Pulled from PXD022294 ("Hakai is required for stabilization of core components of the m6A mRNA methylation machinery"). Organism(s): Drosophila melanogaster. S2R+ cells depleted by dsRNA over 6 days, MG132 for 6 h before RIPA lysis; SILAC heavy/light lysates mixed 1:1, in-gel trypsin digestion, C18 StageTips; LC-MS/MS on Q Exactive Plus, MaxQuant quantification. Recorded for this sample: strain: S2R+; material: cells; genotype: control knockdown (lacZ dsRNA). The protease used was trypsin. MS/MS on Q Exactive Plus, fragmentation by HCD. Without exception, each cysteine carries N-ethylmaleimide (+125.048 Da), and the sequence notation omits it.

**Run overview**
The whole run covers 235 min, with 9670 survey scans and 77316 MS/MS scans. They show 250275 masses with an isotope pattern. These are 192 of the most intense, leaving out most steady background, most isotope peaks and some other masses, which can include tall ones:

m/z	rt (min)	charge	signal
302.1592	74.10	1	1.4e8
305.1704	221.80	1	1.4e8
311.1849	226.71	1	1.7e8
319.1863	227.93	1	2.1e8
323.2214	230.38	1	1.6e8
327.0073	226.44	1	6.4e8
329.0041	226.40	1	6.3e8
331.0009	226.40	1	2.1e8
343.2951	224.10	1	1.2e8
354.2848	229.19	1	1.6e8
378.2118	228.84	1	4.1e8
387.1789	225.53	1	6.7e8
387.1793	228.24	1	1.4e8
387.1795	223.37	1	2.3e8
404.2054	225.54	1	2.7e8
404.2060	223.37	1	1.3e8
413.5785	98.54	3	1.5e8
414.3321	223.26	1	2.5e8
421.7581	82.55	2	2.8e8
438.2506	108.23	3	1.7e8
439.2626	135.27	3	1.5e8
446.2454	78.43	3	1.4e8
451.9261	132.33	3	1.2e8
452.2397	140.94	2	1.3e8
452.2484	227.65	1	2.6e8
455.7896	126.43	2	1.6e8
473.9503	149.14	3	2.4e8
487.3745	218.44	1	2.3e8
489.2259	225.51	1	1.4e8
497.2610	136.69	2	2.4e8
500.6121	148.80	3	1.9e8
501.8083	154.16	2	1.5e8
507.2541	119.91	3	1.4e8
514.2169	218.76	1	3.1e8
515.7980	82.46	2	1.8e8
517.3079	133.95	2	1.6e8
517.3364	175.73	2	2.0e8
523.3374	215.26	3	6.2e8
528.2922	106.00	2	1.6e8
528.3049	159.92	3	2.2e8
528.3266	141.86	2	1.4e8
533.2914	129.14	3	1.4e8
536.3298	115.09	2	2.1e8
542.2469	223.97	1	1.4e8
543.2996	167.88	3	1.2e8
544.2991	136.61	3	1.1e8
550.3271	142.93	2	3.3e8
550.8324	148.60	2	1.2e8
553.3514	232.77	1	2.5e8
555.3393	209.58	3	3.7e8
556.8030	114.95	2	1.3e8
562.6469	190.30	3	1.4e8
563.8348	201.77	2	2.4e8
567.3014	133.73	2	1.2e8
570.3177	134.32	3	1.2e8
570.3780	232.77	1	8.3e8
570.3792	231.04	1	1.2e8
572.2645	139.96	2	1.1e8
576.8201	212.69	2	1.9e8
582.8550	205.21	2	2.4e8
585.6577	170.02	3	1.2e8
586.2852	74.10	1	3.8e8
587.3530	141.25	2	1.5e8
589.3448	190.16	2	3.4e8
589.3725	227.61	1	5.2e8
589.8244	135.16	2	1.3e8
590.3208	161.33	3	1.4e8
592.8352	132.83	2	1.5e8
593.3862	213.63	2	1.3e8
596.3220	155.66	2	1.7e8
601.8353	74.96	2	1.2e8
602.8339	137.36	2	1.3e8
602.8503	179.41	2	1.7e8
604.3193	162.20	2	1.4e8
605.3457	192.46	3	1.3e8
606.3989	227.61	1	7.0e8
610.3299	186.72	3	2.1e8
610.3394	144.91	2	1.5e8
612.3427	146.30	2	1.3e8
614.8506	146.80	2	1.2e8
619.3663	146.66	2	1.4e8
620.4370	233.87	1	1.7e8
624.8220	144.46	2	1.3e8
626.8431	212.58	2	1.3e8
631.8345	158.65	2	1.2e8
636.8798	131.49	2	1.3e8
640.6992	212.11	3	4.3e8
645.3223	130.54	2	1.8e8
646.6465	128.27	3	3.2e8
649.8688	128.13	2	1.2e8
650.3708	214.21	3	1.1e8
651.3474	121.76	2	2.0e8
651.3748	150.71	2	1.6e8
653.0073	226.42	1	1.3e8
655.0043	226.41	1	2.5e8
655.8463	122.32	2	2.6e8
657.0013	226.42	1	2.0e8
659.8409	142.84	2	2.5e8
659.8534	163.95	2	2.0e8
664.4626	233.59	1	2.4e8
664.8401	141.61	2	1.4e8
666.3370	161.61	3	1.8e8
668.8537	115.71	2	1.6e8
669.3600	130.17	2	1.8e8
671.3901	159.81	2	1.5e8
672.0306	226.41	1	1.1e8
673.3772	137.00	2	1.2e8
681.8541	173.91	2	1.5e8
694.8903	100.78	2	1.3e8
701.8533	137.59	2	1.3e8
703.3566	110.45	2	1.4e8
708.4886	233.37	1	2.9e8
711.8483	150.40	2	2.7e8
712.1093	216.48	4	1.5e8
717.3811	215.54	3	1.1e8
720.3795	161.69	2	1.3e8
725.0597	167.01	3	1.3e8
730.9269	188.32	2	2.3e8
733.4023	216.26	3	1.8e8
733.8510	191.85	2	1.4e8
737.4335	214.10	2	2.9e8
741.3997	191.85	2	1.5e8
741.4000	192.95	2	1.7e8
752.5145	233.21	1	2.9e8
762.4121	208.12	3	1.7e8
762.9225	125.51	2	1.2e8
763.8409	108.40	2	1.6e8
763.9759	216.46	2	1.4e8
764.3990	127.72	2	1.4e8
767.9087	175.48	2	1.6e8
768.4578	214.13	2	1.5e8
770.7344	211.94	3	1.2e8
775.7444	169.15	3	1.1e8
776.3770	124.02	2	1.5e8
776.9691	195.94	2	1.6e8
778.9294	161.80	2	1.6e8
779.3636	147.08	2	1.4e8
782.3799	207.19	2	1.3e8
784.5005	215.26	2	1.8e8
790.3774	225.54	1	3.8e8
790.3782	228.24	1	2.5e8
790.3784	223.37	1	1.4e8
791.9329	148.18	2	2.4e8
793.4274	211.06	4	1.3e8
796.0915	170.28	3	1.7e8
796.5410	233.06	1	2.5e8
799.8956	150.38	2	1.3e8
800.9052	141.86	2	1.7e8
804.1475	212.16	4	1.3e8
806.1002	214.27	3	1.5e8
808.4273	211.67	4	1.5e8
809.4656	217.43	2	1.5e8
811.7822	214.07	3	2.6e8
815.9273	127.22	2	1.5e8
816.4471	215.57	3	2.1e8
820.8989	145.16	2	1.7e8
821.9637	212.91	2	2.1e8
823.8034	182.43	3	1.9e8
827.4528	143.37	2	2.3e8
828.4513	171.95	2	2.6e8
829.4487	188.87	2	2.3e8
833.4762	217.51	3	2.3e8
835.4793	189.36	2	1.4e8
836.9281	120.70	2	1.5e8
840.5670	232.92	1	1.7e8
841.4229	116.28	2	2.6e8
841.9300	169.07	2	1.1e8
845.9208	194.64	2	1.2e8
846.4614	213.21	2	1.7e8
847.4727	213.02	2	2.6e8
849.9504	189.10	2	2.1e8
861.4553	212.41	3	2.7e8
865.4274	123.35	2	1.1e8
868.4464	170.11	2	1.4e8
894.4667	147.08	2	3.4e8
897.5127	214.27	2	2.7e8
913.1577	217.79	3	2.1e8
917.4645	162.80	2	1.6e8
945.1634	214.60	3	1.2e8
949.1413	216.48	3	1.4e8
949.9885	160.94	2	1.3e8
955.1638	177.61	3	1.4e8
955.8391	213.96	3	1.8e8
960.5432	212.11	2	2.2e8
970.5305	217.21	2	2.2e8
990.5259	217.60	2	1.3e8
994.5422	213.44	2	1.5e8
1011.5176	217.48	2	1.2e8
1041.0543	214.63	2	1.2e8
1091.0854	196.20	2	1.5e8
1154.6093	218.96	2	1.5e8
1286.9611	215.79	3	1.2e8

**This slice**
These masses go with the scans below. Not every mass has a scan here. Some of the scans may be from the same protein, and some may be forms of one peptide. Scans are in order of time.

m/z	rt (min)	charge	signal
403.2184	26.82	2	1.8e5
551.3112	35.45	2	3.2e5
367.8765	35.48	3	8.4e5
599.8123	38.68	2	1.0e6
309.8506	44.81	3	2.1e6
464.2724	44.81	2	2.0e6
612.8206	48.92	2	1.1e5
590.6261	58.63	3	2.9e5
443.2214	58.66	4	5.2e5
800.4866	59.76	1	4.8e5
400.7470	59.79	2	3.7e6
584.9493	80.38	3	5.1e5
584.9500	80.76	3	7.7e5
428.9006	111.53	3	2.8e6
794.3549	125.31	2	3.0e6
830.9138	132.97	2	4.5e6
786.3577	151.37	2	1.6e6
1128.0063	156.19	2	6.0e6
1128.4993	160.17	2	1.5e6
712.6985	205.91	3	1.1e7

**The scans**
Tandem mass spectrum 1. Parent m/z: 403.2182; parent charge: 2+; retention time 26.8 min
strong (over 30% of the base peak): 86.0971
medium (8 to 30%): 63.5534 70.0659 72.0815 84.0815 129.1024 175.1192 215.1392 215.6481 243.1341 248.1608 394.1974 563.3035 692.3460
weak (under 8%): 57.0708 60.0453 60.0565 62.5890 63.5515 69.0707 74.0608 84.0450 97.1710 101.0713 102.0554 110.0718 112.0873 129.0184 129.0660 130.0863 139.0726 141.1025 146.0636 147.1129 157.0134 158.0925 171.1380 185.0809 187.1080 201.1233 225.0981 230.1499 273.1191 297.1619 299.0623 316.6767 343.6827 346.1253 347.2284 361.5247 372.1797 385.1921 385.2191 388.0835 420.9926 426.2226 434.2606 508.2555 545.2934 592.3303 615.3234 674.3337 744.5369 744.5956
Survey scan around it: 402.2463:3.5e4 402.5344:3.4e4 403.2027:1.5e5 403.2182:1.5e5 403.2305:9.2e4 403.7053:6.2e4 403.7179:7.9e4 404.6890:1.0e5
Fragment assignments: imm L/I = 86.10, y6 = 692.35, y5 = 563.30, a2 = 215.14, b2 = 243.13, y1-H2O = 129.10, imm K-NH3 = 84.08, imm V = 72.08, y2 = 248.16, y1 = 147.11, imm E = 102.06, internal-SV = 187.11, y6-H2O = 674.33, imm E-H2O = 84.05, y4 = 434.26, y5-H2O = 545.29, y1-NH3 = 130.09, imm S = 60.05, imm T = 74.06, internal-EES = 346.13, y3 = 347.23, b3 = 372.18, internal-VT = 201.12, y2-H2O = 230.15
First choice: IEESVTK
Confidence: 99%

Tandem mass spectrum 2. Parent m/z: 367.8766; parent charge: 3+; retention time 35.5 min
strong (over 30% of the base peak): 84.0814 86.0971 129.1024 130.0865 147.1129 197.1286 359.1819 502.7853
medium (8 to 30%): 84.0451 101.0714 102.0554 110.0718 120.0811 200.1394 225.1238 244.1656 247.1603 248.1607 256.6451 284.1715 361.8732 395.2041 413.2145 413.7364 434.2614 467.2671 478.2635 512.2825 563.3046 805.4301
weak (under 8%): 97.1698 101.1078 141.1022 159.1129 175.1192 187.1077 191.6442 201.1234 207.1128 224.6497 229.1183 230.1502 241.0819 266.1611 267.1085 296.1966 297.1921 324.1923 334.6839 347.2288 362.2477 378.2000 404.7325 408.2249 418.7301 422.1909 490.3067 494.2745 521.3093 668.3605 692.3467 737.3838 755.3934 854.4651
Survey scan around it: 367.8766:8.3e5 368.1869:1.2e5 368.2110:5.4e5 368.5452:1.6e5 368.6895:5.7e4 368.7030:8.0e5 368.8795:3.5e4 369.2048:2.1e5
Relative to scan 1, the neutral mass is about 296.19 Da heavier. Shared peaks include that scan's y1, y2, y3, y4, y5 and y6. Shifted by that mass: scan 1's b3 to 668.36 (b6 here).
Fragment assignments: y1-H2O = 129.10, imm K-NH3 = 84.08, y1 = 147.11, imm L/I = 86.10, b4-NH3++ = 197.13, y1-NH3 = 130.09, y9++ = 502.79, imm E-H2O = 84.05, y7 = 805.43, y2 = 248.16, imm E = 102.06, internal-AK = 200.14, precursor-H2O+++ = 361.87, y4 = 434.26, y5 = 563.30, y8++ = 467.27, b9++ = 478.26, b7++ = 378.20, a2 = 141.10, y9-NH3++ = 494.27, y3 = 347.23, b3 = 297.19, y6 = 692.35, internal-SV-CO = 159.11, y2-H2O = 230.15, b7 = 755.39, b6++ = 334.68, internal-SV = 187.11, imm K = 101.11, b8-H2O++ = 418.73, b6 = 668.36, b7-H2O = 737.38, internal-VT = 201.12, b5-H2O = 521.31, b8 = 854.47
First choice: PAKIEESVTK
Confidence: 99%

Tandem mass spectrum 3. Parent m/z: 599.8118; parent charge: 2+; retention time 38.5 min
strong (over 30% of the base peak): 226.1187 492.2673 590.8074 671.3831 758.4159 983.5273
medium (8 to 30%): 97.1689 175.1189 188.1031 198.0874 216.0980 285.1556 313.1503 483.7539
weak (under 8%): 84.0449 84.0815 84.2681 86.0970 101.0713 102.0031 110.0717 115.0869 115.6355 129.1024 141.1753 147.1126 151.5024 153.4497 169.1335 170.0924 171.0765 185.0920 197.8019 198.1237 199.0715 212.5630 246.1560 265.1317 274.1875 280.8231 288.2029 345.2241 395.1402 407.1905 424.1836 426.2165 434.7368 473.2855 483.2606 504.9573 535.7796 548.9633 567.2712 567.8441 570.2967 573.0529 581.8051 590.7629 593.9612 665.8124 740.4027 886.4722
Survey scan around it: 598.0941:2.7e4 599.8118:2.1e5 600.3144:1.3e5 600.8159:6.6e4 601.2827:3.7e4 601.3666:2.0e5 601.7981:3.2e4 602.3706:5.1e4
Fragment assignments: y9++ = 492.27, precursor-H2O++ = 590.81, y6 = 671.38, y7 = 758.42, y9 = 983.53, internal-PQ = 226.12, b2-H2O = 198.09, b3 = 313.15, y9-NH3++ = 483.75, a2 = 188.10, b2 = 216.10, y1 = 175.12, a3 = 285.16, b4-NH3 = 424.18, y8-H2O++ = 434.74, y3 = 345.22, y8 = 886.47, b2-NH3 = 199.07, y2 = 274.19, y9-H2O++ = 483.26, a1 = 101.07, y10++ = 535.78, y4 = 473.29, imm Q-NH3 = 84.04, internal-SP = 185.09, y7-H2O = 740.40, internal-PQ-CO = 198.12
First choice: QSPQSPTQAVR
Confidence: 99%

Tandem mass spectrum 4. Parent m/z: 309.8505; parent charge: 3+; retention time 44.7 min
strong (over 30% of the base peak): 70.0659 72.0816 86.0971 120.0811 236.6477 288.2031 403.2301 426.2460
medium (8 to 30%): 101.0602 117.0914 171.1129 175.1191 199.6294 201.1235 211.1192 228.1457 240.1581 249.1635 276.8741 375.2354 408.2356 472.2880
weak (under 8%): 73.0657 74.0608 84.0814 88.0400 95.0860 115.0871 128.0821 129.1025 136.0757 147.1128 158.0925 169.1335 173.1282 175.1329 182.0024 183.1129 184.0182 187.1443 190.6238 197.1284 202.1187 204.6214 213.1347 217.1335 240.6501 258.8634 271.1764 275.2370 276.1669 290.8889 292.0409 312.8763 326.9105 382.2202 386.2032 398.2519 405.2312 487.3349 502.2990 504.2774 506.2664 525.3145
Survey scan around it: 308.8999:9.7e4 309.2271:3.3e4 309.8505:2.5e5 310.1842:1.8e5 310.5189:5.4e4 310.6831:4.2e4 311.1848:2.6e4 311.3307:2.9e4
Fragment assignments: imm V = 72.08, y2 = 288.20, y3 = 403.23, b4 = 426.25, imm P = 70.07, imm L/I = 86.10, y1 = 175.12, b4-H2O = 408.24, b2-NH3 = 211.12, b2 = 228.15, internal-TV = 201.12, a4 = 398.25, internal-TV-CO = 173.13, imm D = 88.04, b4-H2O++ = 204.62, y2-NH3 = 271.18, y1-NH3 = 158.09, b5 = 525.31, imm T = 74.06, internal-TV-H2O = 183.11, y3++ = 202.12, y3-NH3 = 386.20, y4 = 502.30
First choice: ARPTVDIR
Confidence: 99%

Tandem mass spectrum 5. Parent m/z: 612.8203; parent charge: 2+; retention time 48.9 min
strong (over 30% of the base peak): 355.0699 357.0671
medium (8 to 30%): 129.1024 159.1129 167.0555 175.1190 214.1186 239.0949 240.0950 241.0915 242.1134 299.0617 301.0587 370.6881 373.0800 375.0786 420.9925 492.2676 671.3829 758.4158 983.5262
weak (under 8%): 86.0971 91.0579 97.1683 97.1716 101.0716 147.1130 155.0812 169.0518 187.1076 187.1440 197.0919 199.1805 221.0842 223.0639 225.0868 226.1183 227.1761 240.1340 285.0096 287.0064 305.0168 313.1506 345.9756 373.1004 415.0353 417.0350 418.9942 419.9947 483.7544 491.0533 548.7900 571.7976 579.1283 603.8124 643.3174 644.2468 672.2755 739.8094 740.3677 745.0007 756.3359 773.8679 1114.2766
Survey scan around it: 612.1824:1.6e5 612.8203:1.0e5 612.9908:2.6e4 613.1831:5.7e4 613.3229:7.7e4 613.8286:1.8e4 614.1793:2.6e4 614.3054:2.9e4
Relative to scan 3, the neutral mass is about 26.02 Da heavier. Recurring here: that scan's y1, y6, y7, y9 and y9++. Shifted by that mass: that scan's b2 to 242.11.
Fragment assignments: y9 = 983.53, y9++ = 492.27, y6 = 671.38, b2 = 242.11, y7 = 758.42, y1 = 175.12, a2 = 214.12, y9-NH3++ = 483.75, imm Q = 101.07, b2-NH3 = 225.09, b1 = 155.08, precursor-H2O++ = 603.81
First choice: (+26)-QSPQSPTQAVR
Confidence: 85%
Other candidates: something else (prob. 15%)

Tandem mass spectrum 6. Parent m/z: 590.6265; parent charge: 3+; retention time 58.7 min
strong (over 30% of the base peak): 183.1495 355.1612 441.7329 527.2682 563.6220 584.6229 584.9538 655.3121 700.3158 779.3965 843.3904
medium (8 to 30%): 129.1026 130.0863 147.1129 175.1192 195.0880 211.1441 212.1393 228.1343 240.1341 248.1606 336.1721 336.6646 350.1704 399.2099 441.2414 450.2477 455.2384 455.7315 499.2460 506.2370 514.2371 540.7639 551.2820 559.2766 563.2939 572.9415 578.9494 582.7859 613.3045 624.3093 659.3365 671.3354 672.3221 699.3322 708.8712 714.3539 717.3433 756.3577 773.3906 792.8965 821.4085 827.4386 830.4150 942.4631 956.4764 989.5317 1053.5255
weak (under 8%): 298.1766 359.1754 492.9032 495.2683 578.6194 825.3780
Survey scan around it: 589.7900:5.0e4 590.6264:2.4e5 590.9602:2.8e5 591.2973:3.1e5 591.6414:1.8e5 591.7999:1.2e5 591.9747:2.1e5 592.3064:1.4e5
Fragment assignments: precursor-NH3+++ = 584.95, y7 = 843.39, precursor-H2O+++ = 584.62, b7-NH3 = 700.32, internal-PI-CO = 183.15, y5 = 655.31, y9++ = 527.27, y7-CH4SO = 779.40, y1-H2O = 129.10, internal-PISTPY = 659.34, y9 = 1053.53, y1 = 147.11, b7-H2O++ = 350.17, internal-PI = 211.14, b7-H2O = 699.33, b7 = 717.34, y2 = 248.16, b9-NH3++ = 455.73, y8 = 956.48, b5-NH3 = 506.24, y15++ = 821.41, y6 = 756.36, y1-NH3 = 130.09, b9-H2O++ = 455.24, b10-NH3++ = 499.25, y9-CH4SO = 989.53, y11++ = 624.31, internal-HG = 195.09, y14++ = 792.90, internal-PIS = 298.18, y9-CH4SO++ = 495.27, b7++ = 359.18, y7-H2O = 825.38
First choice: QGSLHGHPISTPYM(ox)TK
Confidence: 99%

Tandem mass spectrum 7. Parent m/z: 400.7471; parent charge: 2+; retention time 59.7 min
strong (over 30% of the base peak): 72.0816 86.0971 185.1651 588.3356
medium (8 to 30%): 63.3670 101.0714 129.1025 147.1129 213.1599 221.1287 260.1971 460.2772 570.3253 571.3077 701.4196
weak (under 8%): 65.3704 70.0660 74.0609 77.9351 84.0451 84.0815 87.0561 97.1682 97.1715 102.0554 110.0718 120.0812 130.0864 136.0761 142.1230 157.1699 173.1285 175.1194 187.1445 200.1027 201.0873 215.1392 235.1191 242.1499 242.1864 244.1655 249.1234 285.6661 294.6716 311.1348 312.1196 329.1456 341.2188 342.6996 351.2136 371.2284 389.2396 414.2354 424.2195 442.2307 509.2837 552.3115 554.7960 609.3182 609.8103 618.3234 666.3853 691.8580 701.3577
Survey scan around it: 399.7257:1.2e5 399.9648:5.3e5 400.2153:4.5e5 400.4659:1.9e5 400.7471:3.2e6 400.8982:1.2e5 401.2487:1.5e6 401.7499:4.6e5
Fragment assignments: imm V = 72.08, a2 = 185.17, imm L/I = 86.10, y5 = 588.34, b2 = 213.16, y6 = 701.42, y5-NH3 = 571.31, imm Q = 101.07, y4 = 460.28, y2 = 260.20, y5-H2O = 570.33, y1 = 147.11, y1-H2O = 129.10, y6++ = 351.21, internal-QAE = 329.15, imm K-NH3 = 84.08, imm E-H2O = 84.05, internal-LQAE = 442.23, y5-H2O++ = 285.67, internal-LQ = 242.15, y1-NH3 = 130.09, y3-H2O = 371.23, y3 = 389.24, b3 = 341.22, internal-QA = 200.10, y6-NH3++ = 342.70, internal-QAE-H2O = 311.13, y5++ = 294.67, imm E = 102.06, y2-H2O = 242.19, internal-AE = 201.09
First choice: VLQAELK
Confidence: 90%

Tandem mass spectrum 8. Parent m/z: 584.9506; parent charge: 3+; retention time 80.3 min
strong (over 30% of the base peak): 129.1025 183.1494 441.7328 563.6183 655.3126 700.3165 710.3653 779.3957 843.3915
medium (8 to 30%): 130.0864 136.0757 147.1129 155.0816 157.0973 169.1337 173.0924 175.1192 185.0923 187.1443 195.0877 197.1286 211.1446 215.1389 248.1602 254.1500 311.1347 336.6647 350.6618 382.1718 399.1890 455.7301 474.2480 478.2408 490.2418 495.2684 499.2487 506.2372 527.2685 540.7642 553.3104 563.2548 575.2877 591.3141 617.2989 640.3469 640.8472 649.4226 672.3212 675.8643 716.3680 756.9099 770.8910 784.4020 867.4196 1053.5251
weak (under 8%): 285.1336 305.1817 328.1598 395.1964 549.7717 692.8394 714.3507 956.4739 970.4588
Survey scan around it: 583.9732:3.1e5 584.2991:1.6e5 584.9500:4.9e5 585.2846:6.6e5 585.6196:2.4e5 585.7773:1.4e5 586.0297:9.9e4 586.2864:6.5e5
Compared with scan 6, the neutral mass is about 17.03 Da lighter. Shared peaks include scan 6's y1, y2, y5, y7, y8, y9 and y9++. Shifted by that mass, divided by the ion's charge: that scan's b7 to 700.32, b7++ to 350.66.
Fragment assignments: b7 = 700.32, y7 = 843.39, y5 = 655.31, y7-CH4SO = 779.40, y1-H2O = 129.10, precursor-CH4SO+++ = 563.62, a7 = 672.32, b5 = 506.24, y9++ = 527.27, b9++ = 455.73, y1 = 147.11, b6 = 563.25, a5 = 478.24, y9 = 1053.53, y1-NH3 = 130.09, b7++ = 350.66, y5-CH4SO = 591.31, b10++ = 499.25, b11-H2O++ = 540.76, b10-H2O++ = 490.24, b8++ = 399.19, y9-CH4SO++ = 495.27, y2 = 248.16, imm Y = 136.08, y12++ = 692.84, y3 = 395.20, b11++ = 549.77, y5++ = 328.16, y8 = 956.47
First choice: (pyro)-QGSLHGHPISTPYM(ox)TK
Confidence: 99%

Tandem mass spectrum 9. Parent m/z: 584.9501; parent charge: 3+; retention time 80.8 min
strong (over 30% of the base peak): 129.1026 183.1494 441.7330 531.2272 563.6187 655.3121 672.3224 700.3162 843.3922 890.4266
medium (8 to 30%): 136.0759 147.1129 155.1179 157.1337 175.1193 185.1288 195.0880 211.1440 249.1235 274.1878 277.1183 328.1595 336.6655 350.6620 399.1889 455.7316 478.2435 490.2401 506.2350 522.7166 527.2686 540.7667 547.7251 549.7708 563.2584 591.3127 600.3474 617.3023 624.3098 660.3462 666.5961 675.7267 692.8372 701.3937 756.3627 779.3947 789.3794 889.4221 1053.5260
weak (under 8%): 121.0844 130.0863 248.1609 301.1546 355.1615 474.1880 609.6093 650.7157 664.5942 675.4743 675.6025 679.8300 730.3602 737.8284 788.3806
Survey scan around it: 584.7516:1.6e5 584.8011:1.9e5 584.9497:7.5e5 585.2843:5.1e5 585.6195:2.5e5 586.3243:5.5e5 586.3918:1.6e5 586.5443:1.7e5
Same precursor as scan 8 and at about the same time. Shared peaks include scan 8's y1, y2, y5, y5++, y7, y9, y9++ and y12++.
Fragment assignments: b7 = 700.32, y7 = 843.39, y5 = 655.31, y1-H2O = 129.10, a7 = 672.32, precursor-CH4SO+++ = 563.62, y9++ = 527.27, y7-CH4SO = 779.39, b9++ = 455.73, y11++ = 624.31, b6 = 563.26, b8++ = 399.19, b5 = 506.24, imm Y = 136.08, y1 = 147.11, a5 = 478.24, b7++ = 350.66, b10-H2O++ = 490.24, y5-CH4SO = 591.31, b11-H2O++ = 540.77, y9 = 1053.53, y6 = 756.36, y5++ = 328.16, b11++ = 549.77, y12++ = 692.84, b13++ = 679.83, y1-NH3 = 130.09, y2 = 248.16
First choice: (pyro)-QGSLHGHPISTPYM(ox)TK
Confidence: 99%

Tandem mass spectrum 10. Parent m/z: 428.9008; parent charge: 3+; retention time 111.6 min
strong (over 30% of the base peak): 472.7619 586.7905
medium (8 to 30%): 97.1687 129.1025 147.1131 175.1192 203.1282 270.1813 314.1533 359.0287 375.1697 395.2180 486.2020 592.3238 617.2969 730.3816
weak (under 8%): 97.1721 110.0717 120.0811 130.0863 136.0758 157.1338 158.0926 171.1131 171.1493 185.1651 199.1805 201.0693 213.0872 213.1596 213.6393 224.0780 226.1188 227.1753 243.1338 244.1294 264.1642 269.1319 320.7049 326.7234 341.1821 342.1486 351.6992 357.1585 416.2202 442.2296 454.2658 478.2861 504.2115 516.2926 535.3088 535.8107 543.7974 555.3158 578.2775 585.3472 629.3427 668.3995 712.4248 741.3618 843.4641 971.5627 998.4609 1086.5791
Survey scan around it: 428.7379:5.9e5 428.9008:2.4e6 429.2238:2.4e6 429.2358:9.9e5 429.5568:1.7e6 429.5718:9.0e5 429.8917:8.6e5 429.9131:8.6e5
Fragment assignments: y9+++ = 395.22, y2 = 375.17, y1-H2O = 129.10, y9++ = 592.32, y4 = 617.30, y5 = 730.38, y3-H2O = 486.20, y1 = 147.11, y3 = 504.21, y6 = 843.46, internal-PDK = 341.18, internal-PDKI = 454.27, a2 = 171.11, y8++ = 543.80, b5 = 555.32, y1-NH3 = 130.09, y7 = 971.56, b4 = 442.23, y8 = 1086.58, y2-H2O = 357.16, b6 = 668.40
First choice: TPDKILIECK
Confidence: 99%

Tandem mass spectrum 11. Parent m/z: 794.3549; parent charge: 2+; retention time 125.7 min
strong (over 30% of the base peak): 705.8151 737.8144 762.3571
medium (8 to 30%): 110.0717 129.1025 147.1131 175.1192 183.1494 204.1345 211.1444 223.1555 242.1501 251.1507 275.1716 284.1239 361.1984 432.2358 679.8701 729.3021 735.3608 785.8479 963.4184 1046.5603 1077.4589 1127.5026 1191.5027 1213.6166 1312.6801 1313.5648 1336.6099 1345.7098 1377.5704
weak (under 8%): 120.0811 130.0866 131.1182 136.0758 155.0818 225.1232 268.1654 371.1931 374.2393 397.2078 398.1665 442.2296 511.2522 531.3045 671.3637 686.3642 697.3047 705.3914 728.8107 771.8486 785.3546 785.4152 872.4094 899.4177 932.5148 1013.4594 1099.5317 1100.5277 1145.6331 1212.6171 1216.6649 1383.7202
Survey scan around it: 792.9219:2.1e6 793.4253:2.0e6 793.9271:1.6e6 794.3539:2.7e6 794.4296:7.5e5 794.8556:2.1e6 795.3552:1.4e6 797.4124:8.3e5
Fragment assignments: y12++ = 737.81, precursor-CH4SO++ = 762.36, y12-CH4SO++ = 705.82, y2 = 361.20, y1 = 175.12, y11 = 1377.57, y3 = 432.24, a2 = 183.15, y11-CH4SO = 1313.56, internal-PGE = 284.12, b2 = 211.14, y6 = 735.36, y9 = 1191.50, y12-NH3++ = 729.30, precursor-NH3++ = 785.85, y8 = 1077.46, y9-CH4SO = 1127.50, y7 = 963.42, b4 = 397.21, y8-CH4SO = 1013.46, y4 = 531.30, y6-CH4SO = 671.36, internal-PGEN = 398.17, b3 = 268.17, y12-H2O++ = 728.81, y7-CH4SO = 899.42, b5 = 511.25, precursor-H2O++ = 785.35
First choice: LPGENNCGM(ox)VAWR
Confidence: 99%
Another precursor seems to contribute: LQEAVNNITNTLTR, 2+, precursor 793.93. Ions: b2 = 242.15, b3 = 371.19, b4 = 442.23, y6 = 705.39, y8 = 932.51, y9 = 1046.56, y10 = 1145.63, y11 = 1216.66, y12 = 1345.71

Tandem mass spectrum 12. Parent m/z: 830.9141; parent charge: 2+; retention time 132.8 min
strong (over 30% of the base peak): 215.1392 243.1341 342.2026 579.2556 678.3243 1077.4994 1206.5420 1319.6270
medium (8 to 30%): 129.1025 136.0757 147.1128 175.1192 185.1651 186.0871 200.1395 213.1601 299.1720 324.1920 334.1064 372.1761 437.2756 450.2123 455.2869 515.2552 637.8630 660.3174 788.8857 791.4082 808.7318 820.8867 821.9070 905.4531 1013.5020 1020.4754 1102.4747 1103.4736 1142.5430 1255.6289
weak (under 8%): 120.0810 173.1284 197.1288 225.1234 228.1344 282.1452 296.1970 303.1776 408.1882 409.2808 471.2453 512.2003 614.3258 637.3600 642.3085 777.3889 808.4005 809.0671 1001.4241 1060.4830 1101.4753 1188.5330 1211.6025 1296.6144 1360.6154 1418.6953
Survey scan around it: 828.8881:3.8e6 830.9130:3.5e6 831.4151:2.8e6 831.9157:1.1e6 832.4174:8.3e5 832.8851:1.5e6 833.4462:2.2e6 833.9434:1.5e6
Fragment assignments: b2 = 243.13, y9 = 1077.50, b3 = 342.20, y10 = 1206.54, y11 = 1319.63, a2 = 215.14, y4 = 579.26, y5 = 678.32, y9-CH4SO = 1013.50, y1 = 175.12, b3-H2O = 324.19, y10-CH4SO = 1142.54, internal-LV = 213.16, internal-LV-CO = 185.17, y7 = 905.45, y3 = 450.21, y11-CH4SO = 1255.63, y11++ = 660.32, y8 = 1020.48, y4-CH4SO = 515.26, precursor-H2O++ = 821.91, internal-NL-CO = 200.14, b4-H2O = 437.28, y6 = 791.41, b4 = 455.29, b2-H2O = 225.12, y12 = 1418.70, y5-CH4SO = 614.33, y9-NH3 = 1060.48, internal-NL = 228.13, y10-H2O = 1188.53, y2 = 303.18
First choice: ELVLEGDNLVEM(ox)QR
Confidence: 99%

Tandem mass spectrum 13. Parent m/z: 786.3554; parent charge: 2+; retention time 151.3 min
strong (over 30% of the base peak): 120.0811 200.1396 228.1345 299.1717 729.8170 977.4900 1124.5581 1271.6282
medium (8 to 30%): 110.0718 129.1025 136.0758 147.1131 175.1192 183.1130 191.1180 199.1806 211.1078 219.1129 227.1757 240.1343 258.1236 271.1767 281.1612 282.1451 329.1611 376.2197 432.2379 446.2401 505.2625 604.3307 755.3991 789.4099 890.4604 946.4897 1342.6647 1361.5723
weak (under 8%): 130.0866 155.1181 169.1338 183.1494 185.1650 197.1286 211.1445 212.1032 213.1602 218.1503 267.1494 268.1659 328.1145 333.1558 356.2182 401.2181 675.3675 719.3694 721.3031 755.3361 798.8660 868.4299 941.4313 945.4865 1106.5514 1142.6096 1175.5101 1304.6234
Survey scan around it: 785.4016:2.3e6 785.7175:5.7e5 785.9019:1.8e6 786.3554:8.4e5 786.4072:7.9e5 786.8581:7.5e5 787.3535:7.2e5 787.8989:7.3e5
Against scan 11, this peptide measures about 16.00 Da lighter. Recurring here: that scan's b2, b3, y1 and y3. Moved by the same mass, divided by the ion's charge: scan 11's y6 to 719.37, y9 to 1175.51, y11 to 1361.57, y12++ to 729.82.
Fragment assignments: y12++ = 729.82, y1 = 175.12, y11 = 1361.57, y3 = 432.24, y9 = 1175.51, a2 = 183.15, y6 = 719.37, b2 = 211.14, b3 = 268.17, y12-NH3++ = 721.30
First choice: LPGENNCGMVAWR
Confidence: 90%
Another precursor seems to contribute: NLAFFSTNAVEGTAK, 2+, precursor 785.40. Ions: y1 = 147.11, y2 = 218.15, b2 = 228.13, b3 = 299.17, y4 = 376.22, b4 = 446.24, y5 = 505.26, y6 = 604.33, y7 = 675.37, y8 = 789.41, y9 = 890.46, y10 = 977.49, y11 = 1124.56, y12 = 1271.63, y13 = 1342.66

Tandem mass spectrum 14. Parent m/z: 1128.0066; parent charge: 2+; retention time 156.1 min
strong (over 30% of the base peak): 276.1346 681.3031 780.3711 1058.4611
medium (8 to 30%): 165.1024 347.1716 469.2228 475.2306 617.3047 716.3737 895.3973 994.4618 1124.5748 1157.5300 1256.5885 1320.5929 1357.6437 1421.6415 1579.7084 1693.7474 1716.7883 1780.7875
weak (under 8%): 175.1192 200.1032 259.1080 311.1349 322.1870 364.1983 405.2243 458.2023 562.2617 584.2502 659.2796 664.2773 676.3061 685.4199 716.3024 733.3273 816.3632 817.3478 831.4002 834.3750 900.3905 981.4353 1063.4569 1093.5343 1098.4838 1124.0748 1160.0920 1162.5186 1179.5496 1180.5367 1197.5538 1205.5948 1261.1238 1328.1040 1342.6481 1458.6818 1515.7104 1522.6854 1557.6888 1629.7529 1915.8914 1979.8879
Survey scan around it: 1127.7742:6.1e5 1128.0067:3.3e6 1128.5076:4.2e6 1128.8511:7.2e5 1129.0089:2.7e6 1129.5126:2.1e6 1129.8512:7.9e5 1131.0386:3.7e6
Fragment assignments: y5 = 681.30, y8 = 1058.46, b2 = 276.13, y6 = 780.37, y5-CH4SO = 617.30, y9 = 1157.53, y7 = 895.40, y15 = 1780.79, y10 = 1320.59, y11 = 1421.64, b3 = 347.17, y8-CH4SO = 994.46, y13 = 1579.71, y6-CH4SO = 716.37, y15-CH4SO = 1716.79, y14 = 1693.75, y3 = 469.22, y11-CH4SO = 1357.64, y10-CH4SO = 1256.59, b4 = 475.23, b2-NH3 = 259.11, y12 = 1522.69, y13-CH4SO = 1515.71, y9-CH4SO = 1093.53, y7-CH4SO = 831.40, y1 = 175.12, internal-QA = 200.10, y17 = 1979.89, y14-CH4SO = 1629.75, b11 = 1197.55, b5 = 562.26, y17-CH4SO = 1915.89, b8 = 834.38, b11-H2O = 1179.55, y2 = 322.19, b8-NH3 = 817.35, b4-NH3 = 458.20, y3-CH4SO = 405.22, y12-CH4SO = 1458.68, b11-NH3 = 1180.54, b6 = 676.31, b7 = 733.33, y4 = 584.25, b7-NH3 = 716.30, b14-NH3 = 1557.69, b10 = 1098.48, b8-H2O = 816.36, y5-NH3 = 664.28, b6-NH3 = 659.28, y17-H2O++ = 981.44
First choice: FQAQSNGTTYVYDVPDM(ox)FR
Confidence: 99%

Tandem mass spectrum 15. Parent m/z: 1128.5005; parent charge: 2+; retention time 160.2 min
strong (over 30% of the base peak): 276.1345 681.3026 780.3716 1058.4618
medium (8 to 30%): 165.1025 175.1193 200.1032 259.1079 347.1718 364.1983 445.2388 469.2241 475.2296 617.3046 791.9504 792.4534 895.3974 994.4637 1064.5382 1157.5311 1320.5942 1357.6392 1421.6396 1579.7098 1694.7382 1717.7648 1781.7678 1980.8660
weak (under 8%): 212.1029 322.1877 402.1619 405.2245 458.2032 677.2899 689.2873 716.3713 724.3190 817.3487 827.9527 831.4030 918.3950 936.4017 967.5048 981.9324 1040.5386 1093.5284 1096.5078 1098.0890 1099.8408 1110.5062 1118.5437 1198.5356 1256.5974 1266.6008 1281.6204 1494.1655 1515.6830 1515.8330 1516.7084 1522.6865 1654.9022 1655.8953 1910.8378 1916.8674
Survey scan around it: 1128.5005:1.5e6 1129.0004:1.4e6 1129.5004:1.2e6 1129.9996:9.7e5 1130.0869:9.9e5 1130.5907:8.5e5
Against scan 14, the neutral mass is about 0.99 Da heavier. Recurring here: scan 14's y6, y7, y8, y9, y10, y11, y12 and y13. Shifted by that mass: that scan's b6 to 677.29, b11 to 1198.54, y14 to 1694.74, y15 to 1781.77, y17 to 1980.87.
Fragment assignments: y5 = 681.30, y8 = 1058.46, b2 = 276.13, y6 = 780.37, y7 = 895.40, y9 = 1157.53, y5-CH4SO = 617.30, y11 = 1421.64, y15 = 1781.77, b3 = 347.17, y13 = 1579.71, y10 = 1320.59, y8-CH4SO = 994.46, y14 = 1694.74, y15-CH4SO = 1717.76, y17 = 1980.87, y3 = 469.22, y11-CH4SO = 1357.64, b2-NH3 = 259.11, b4 = 475.23, y1 = 175.12, internal-QA = 200.10, y6-CH4SO = 716.37, y10-CH4SO = 1256.60, y9-CH4SO = 1093.53, y12 = 1522.69, y3-CH4SO = 405.22, b6 = 677.29, b8-H2O = 817.35, y2 = 322.19, b4-NH3 = 458.20, y17-CH4SO = 1916.87, y7-CH4SO = 831.40, b11 = 1198.54, b9-H2O = 918.40, y17-H2O++ = 981.93, precursor-CH4SO++ = 1096.51, b9 = 936.40, internal-AQSN(deam) = 402.16
First choice: FQAQSN(deam)GTTYVYDVPDM(ox)FR
Confidence: 99%

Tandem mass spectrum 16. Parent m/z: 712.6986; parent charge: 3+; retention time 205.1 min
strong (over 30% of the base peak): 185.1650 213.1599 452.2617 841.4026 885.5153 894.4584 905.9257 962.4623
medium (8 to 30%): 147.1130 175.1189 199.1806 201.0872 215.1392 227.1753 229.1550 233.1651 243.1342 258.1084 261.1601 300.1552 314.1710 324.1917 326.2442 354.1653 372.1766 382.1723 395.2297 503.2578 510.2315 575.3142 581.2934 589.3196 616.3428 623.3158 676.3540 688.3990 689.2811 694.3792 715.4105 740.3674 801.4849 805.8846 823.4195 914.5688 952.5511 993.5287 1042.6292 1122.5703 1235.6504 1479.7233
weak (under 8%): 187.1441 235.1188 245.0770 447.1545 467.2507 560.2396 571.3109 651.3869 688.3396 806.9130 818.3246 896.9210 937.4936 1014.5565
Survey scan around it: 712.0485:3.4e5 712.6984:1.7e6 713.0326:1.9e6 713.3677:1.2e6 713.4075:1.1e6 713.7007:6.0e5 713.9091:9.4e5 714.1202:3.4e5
Fragment assignments: a2 = 185.17, b2 = 213.16, y8 = 894.46, y4 = 452.26, y17++ = 962.46, y15++ = 841.40, y16++ = 905.93, internal-LE = 243.13, y9 = 993.53, y10 = 1122.57, y7 = 823.42, internal-LE-CO = 215.14, y6 = 676.35, y14++ = 805.88, internal-ELE-H2O = 354.17, internal-LEA = 314.17, internal-LL-CO = 199.18, y11 = 1235.65, y5 = 589.32, y13 = 1479.72, internal-EA = 201.09, b3 = 326.24, y13++ = 740.37, y1 = 147.11, internal-ELE = 372.18, internal-EVA = 300.16, internal-LL = 227.18, internal-HP = 235.12, internal-DE = 245.08, internal-EAMD = 447.15, y16-H2O++ = 896.92
First choice: VLLEAMDELEVAFSHPHAK
Confidence: 99%
Another precursor seems to contribute: QLVAEGLVLAEQR, 2+, precursor 713.41. Ions: y1 = 175.12, y4 = 503.26, y5 = 616.34, y6 = 715.41, y8 = 885.52, y9 = 1014.56

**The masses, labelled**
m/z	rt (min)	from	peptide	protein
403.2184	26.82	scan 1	IEESVTK	Acc
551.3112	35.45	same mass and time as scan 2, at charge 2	PAKIEESVTK	Acc
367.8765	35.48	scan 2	PAKIEESVTK	Acc
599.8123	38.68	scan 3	QSPQSPTQAVR	Acc
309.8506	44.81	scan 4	ARPTVDIR	Acc
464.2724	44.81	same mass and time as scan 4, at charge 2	ARPTVDIR	Acc
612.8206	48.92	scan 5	(+26)-QSPQSPTQAVR	Acc
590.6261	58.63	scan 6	QGSLHGHPISTPYM(ox)TK	Acc
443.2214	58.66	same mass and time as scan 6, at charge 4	QGSLHGHPISTPYM(ox)TK	Acc
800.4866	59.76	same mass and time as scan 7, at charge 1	VLQAELK	Acc
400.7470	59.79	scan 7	VLQAELK	Acc
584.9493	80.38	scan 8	(pyro)-QGSLHGHPISTPYM(ox)TK	Acc
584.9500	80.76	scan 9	(pyro)-QGSLHGHPISTPYM(ox)TK	Acc
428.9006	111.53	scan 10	TPDKILIECK	Acc
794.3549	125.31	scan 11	LPGENNCGM(ox)VAWR	Acc
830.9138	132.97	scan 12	ELVLEGDNLVEM(ox)QR	Acc
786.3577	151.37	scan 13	LPGENNCGMVAWR	Acc
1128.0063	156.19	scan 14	FQAQSNGTTYVYDVPDM(ox)FR	Acc
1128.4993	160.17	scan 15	FQAQSN(deam)GTTYVYDVPDM(ox)FR	Acc
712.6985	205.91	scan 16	VLLEAMDELEVAFSHPHAK	Acc

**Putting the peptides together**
- Scans 1, 2, 3, 4, 5, 6, 7, 8, 9, 10, 11, 12, 13, 14, 15 and 16: 11 peptides of Acetyl-CoA carboxylase, isoform A (Acc, A1Z784). These scans cover residues 1579-1597, 1616-1625, 1639-1645, 1650-1660, 1696-1711, 1719-1737 and 1750-1794 of its 2482 residues.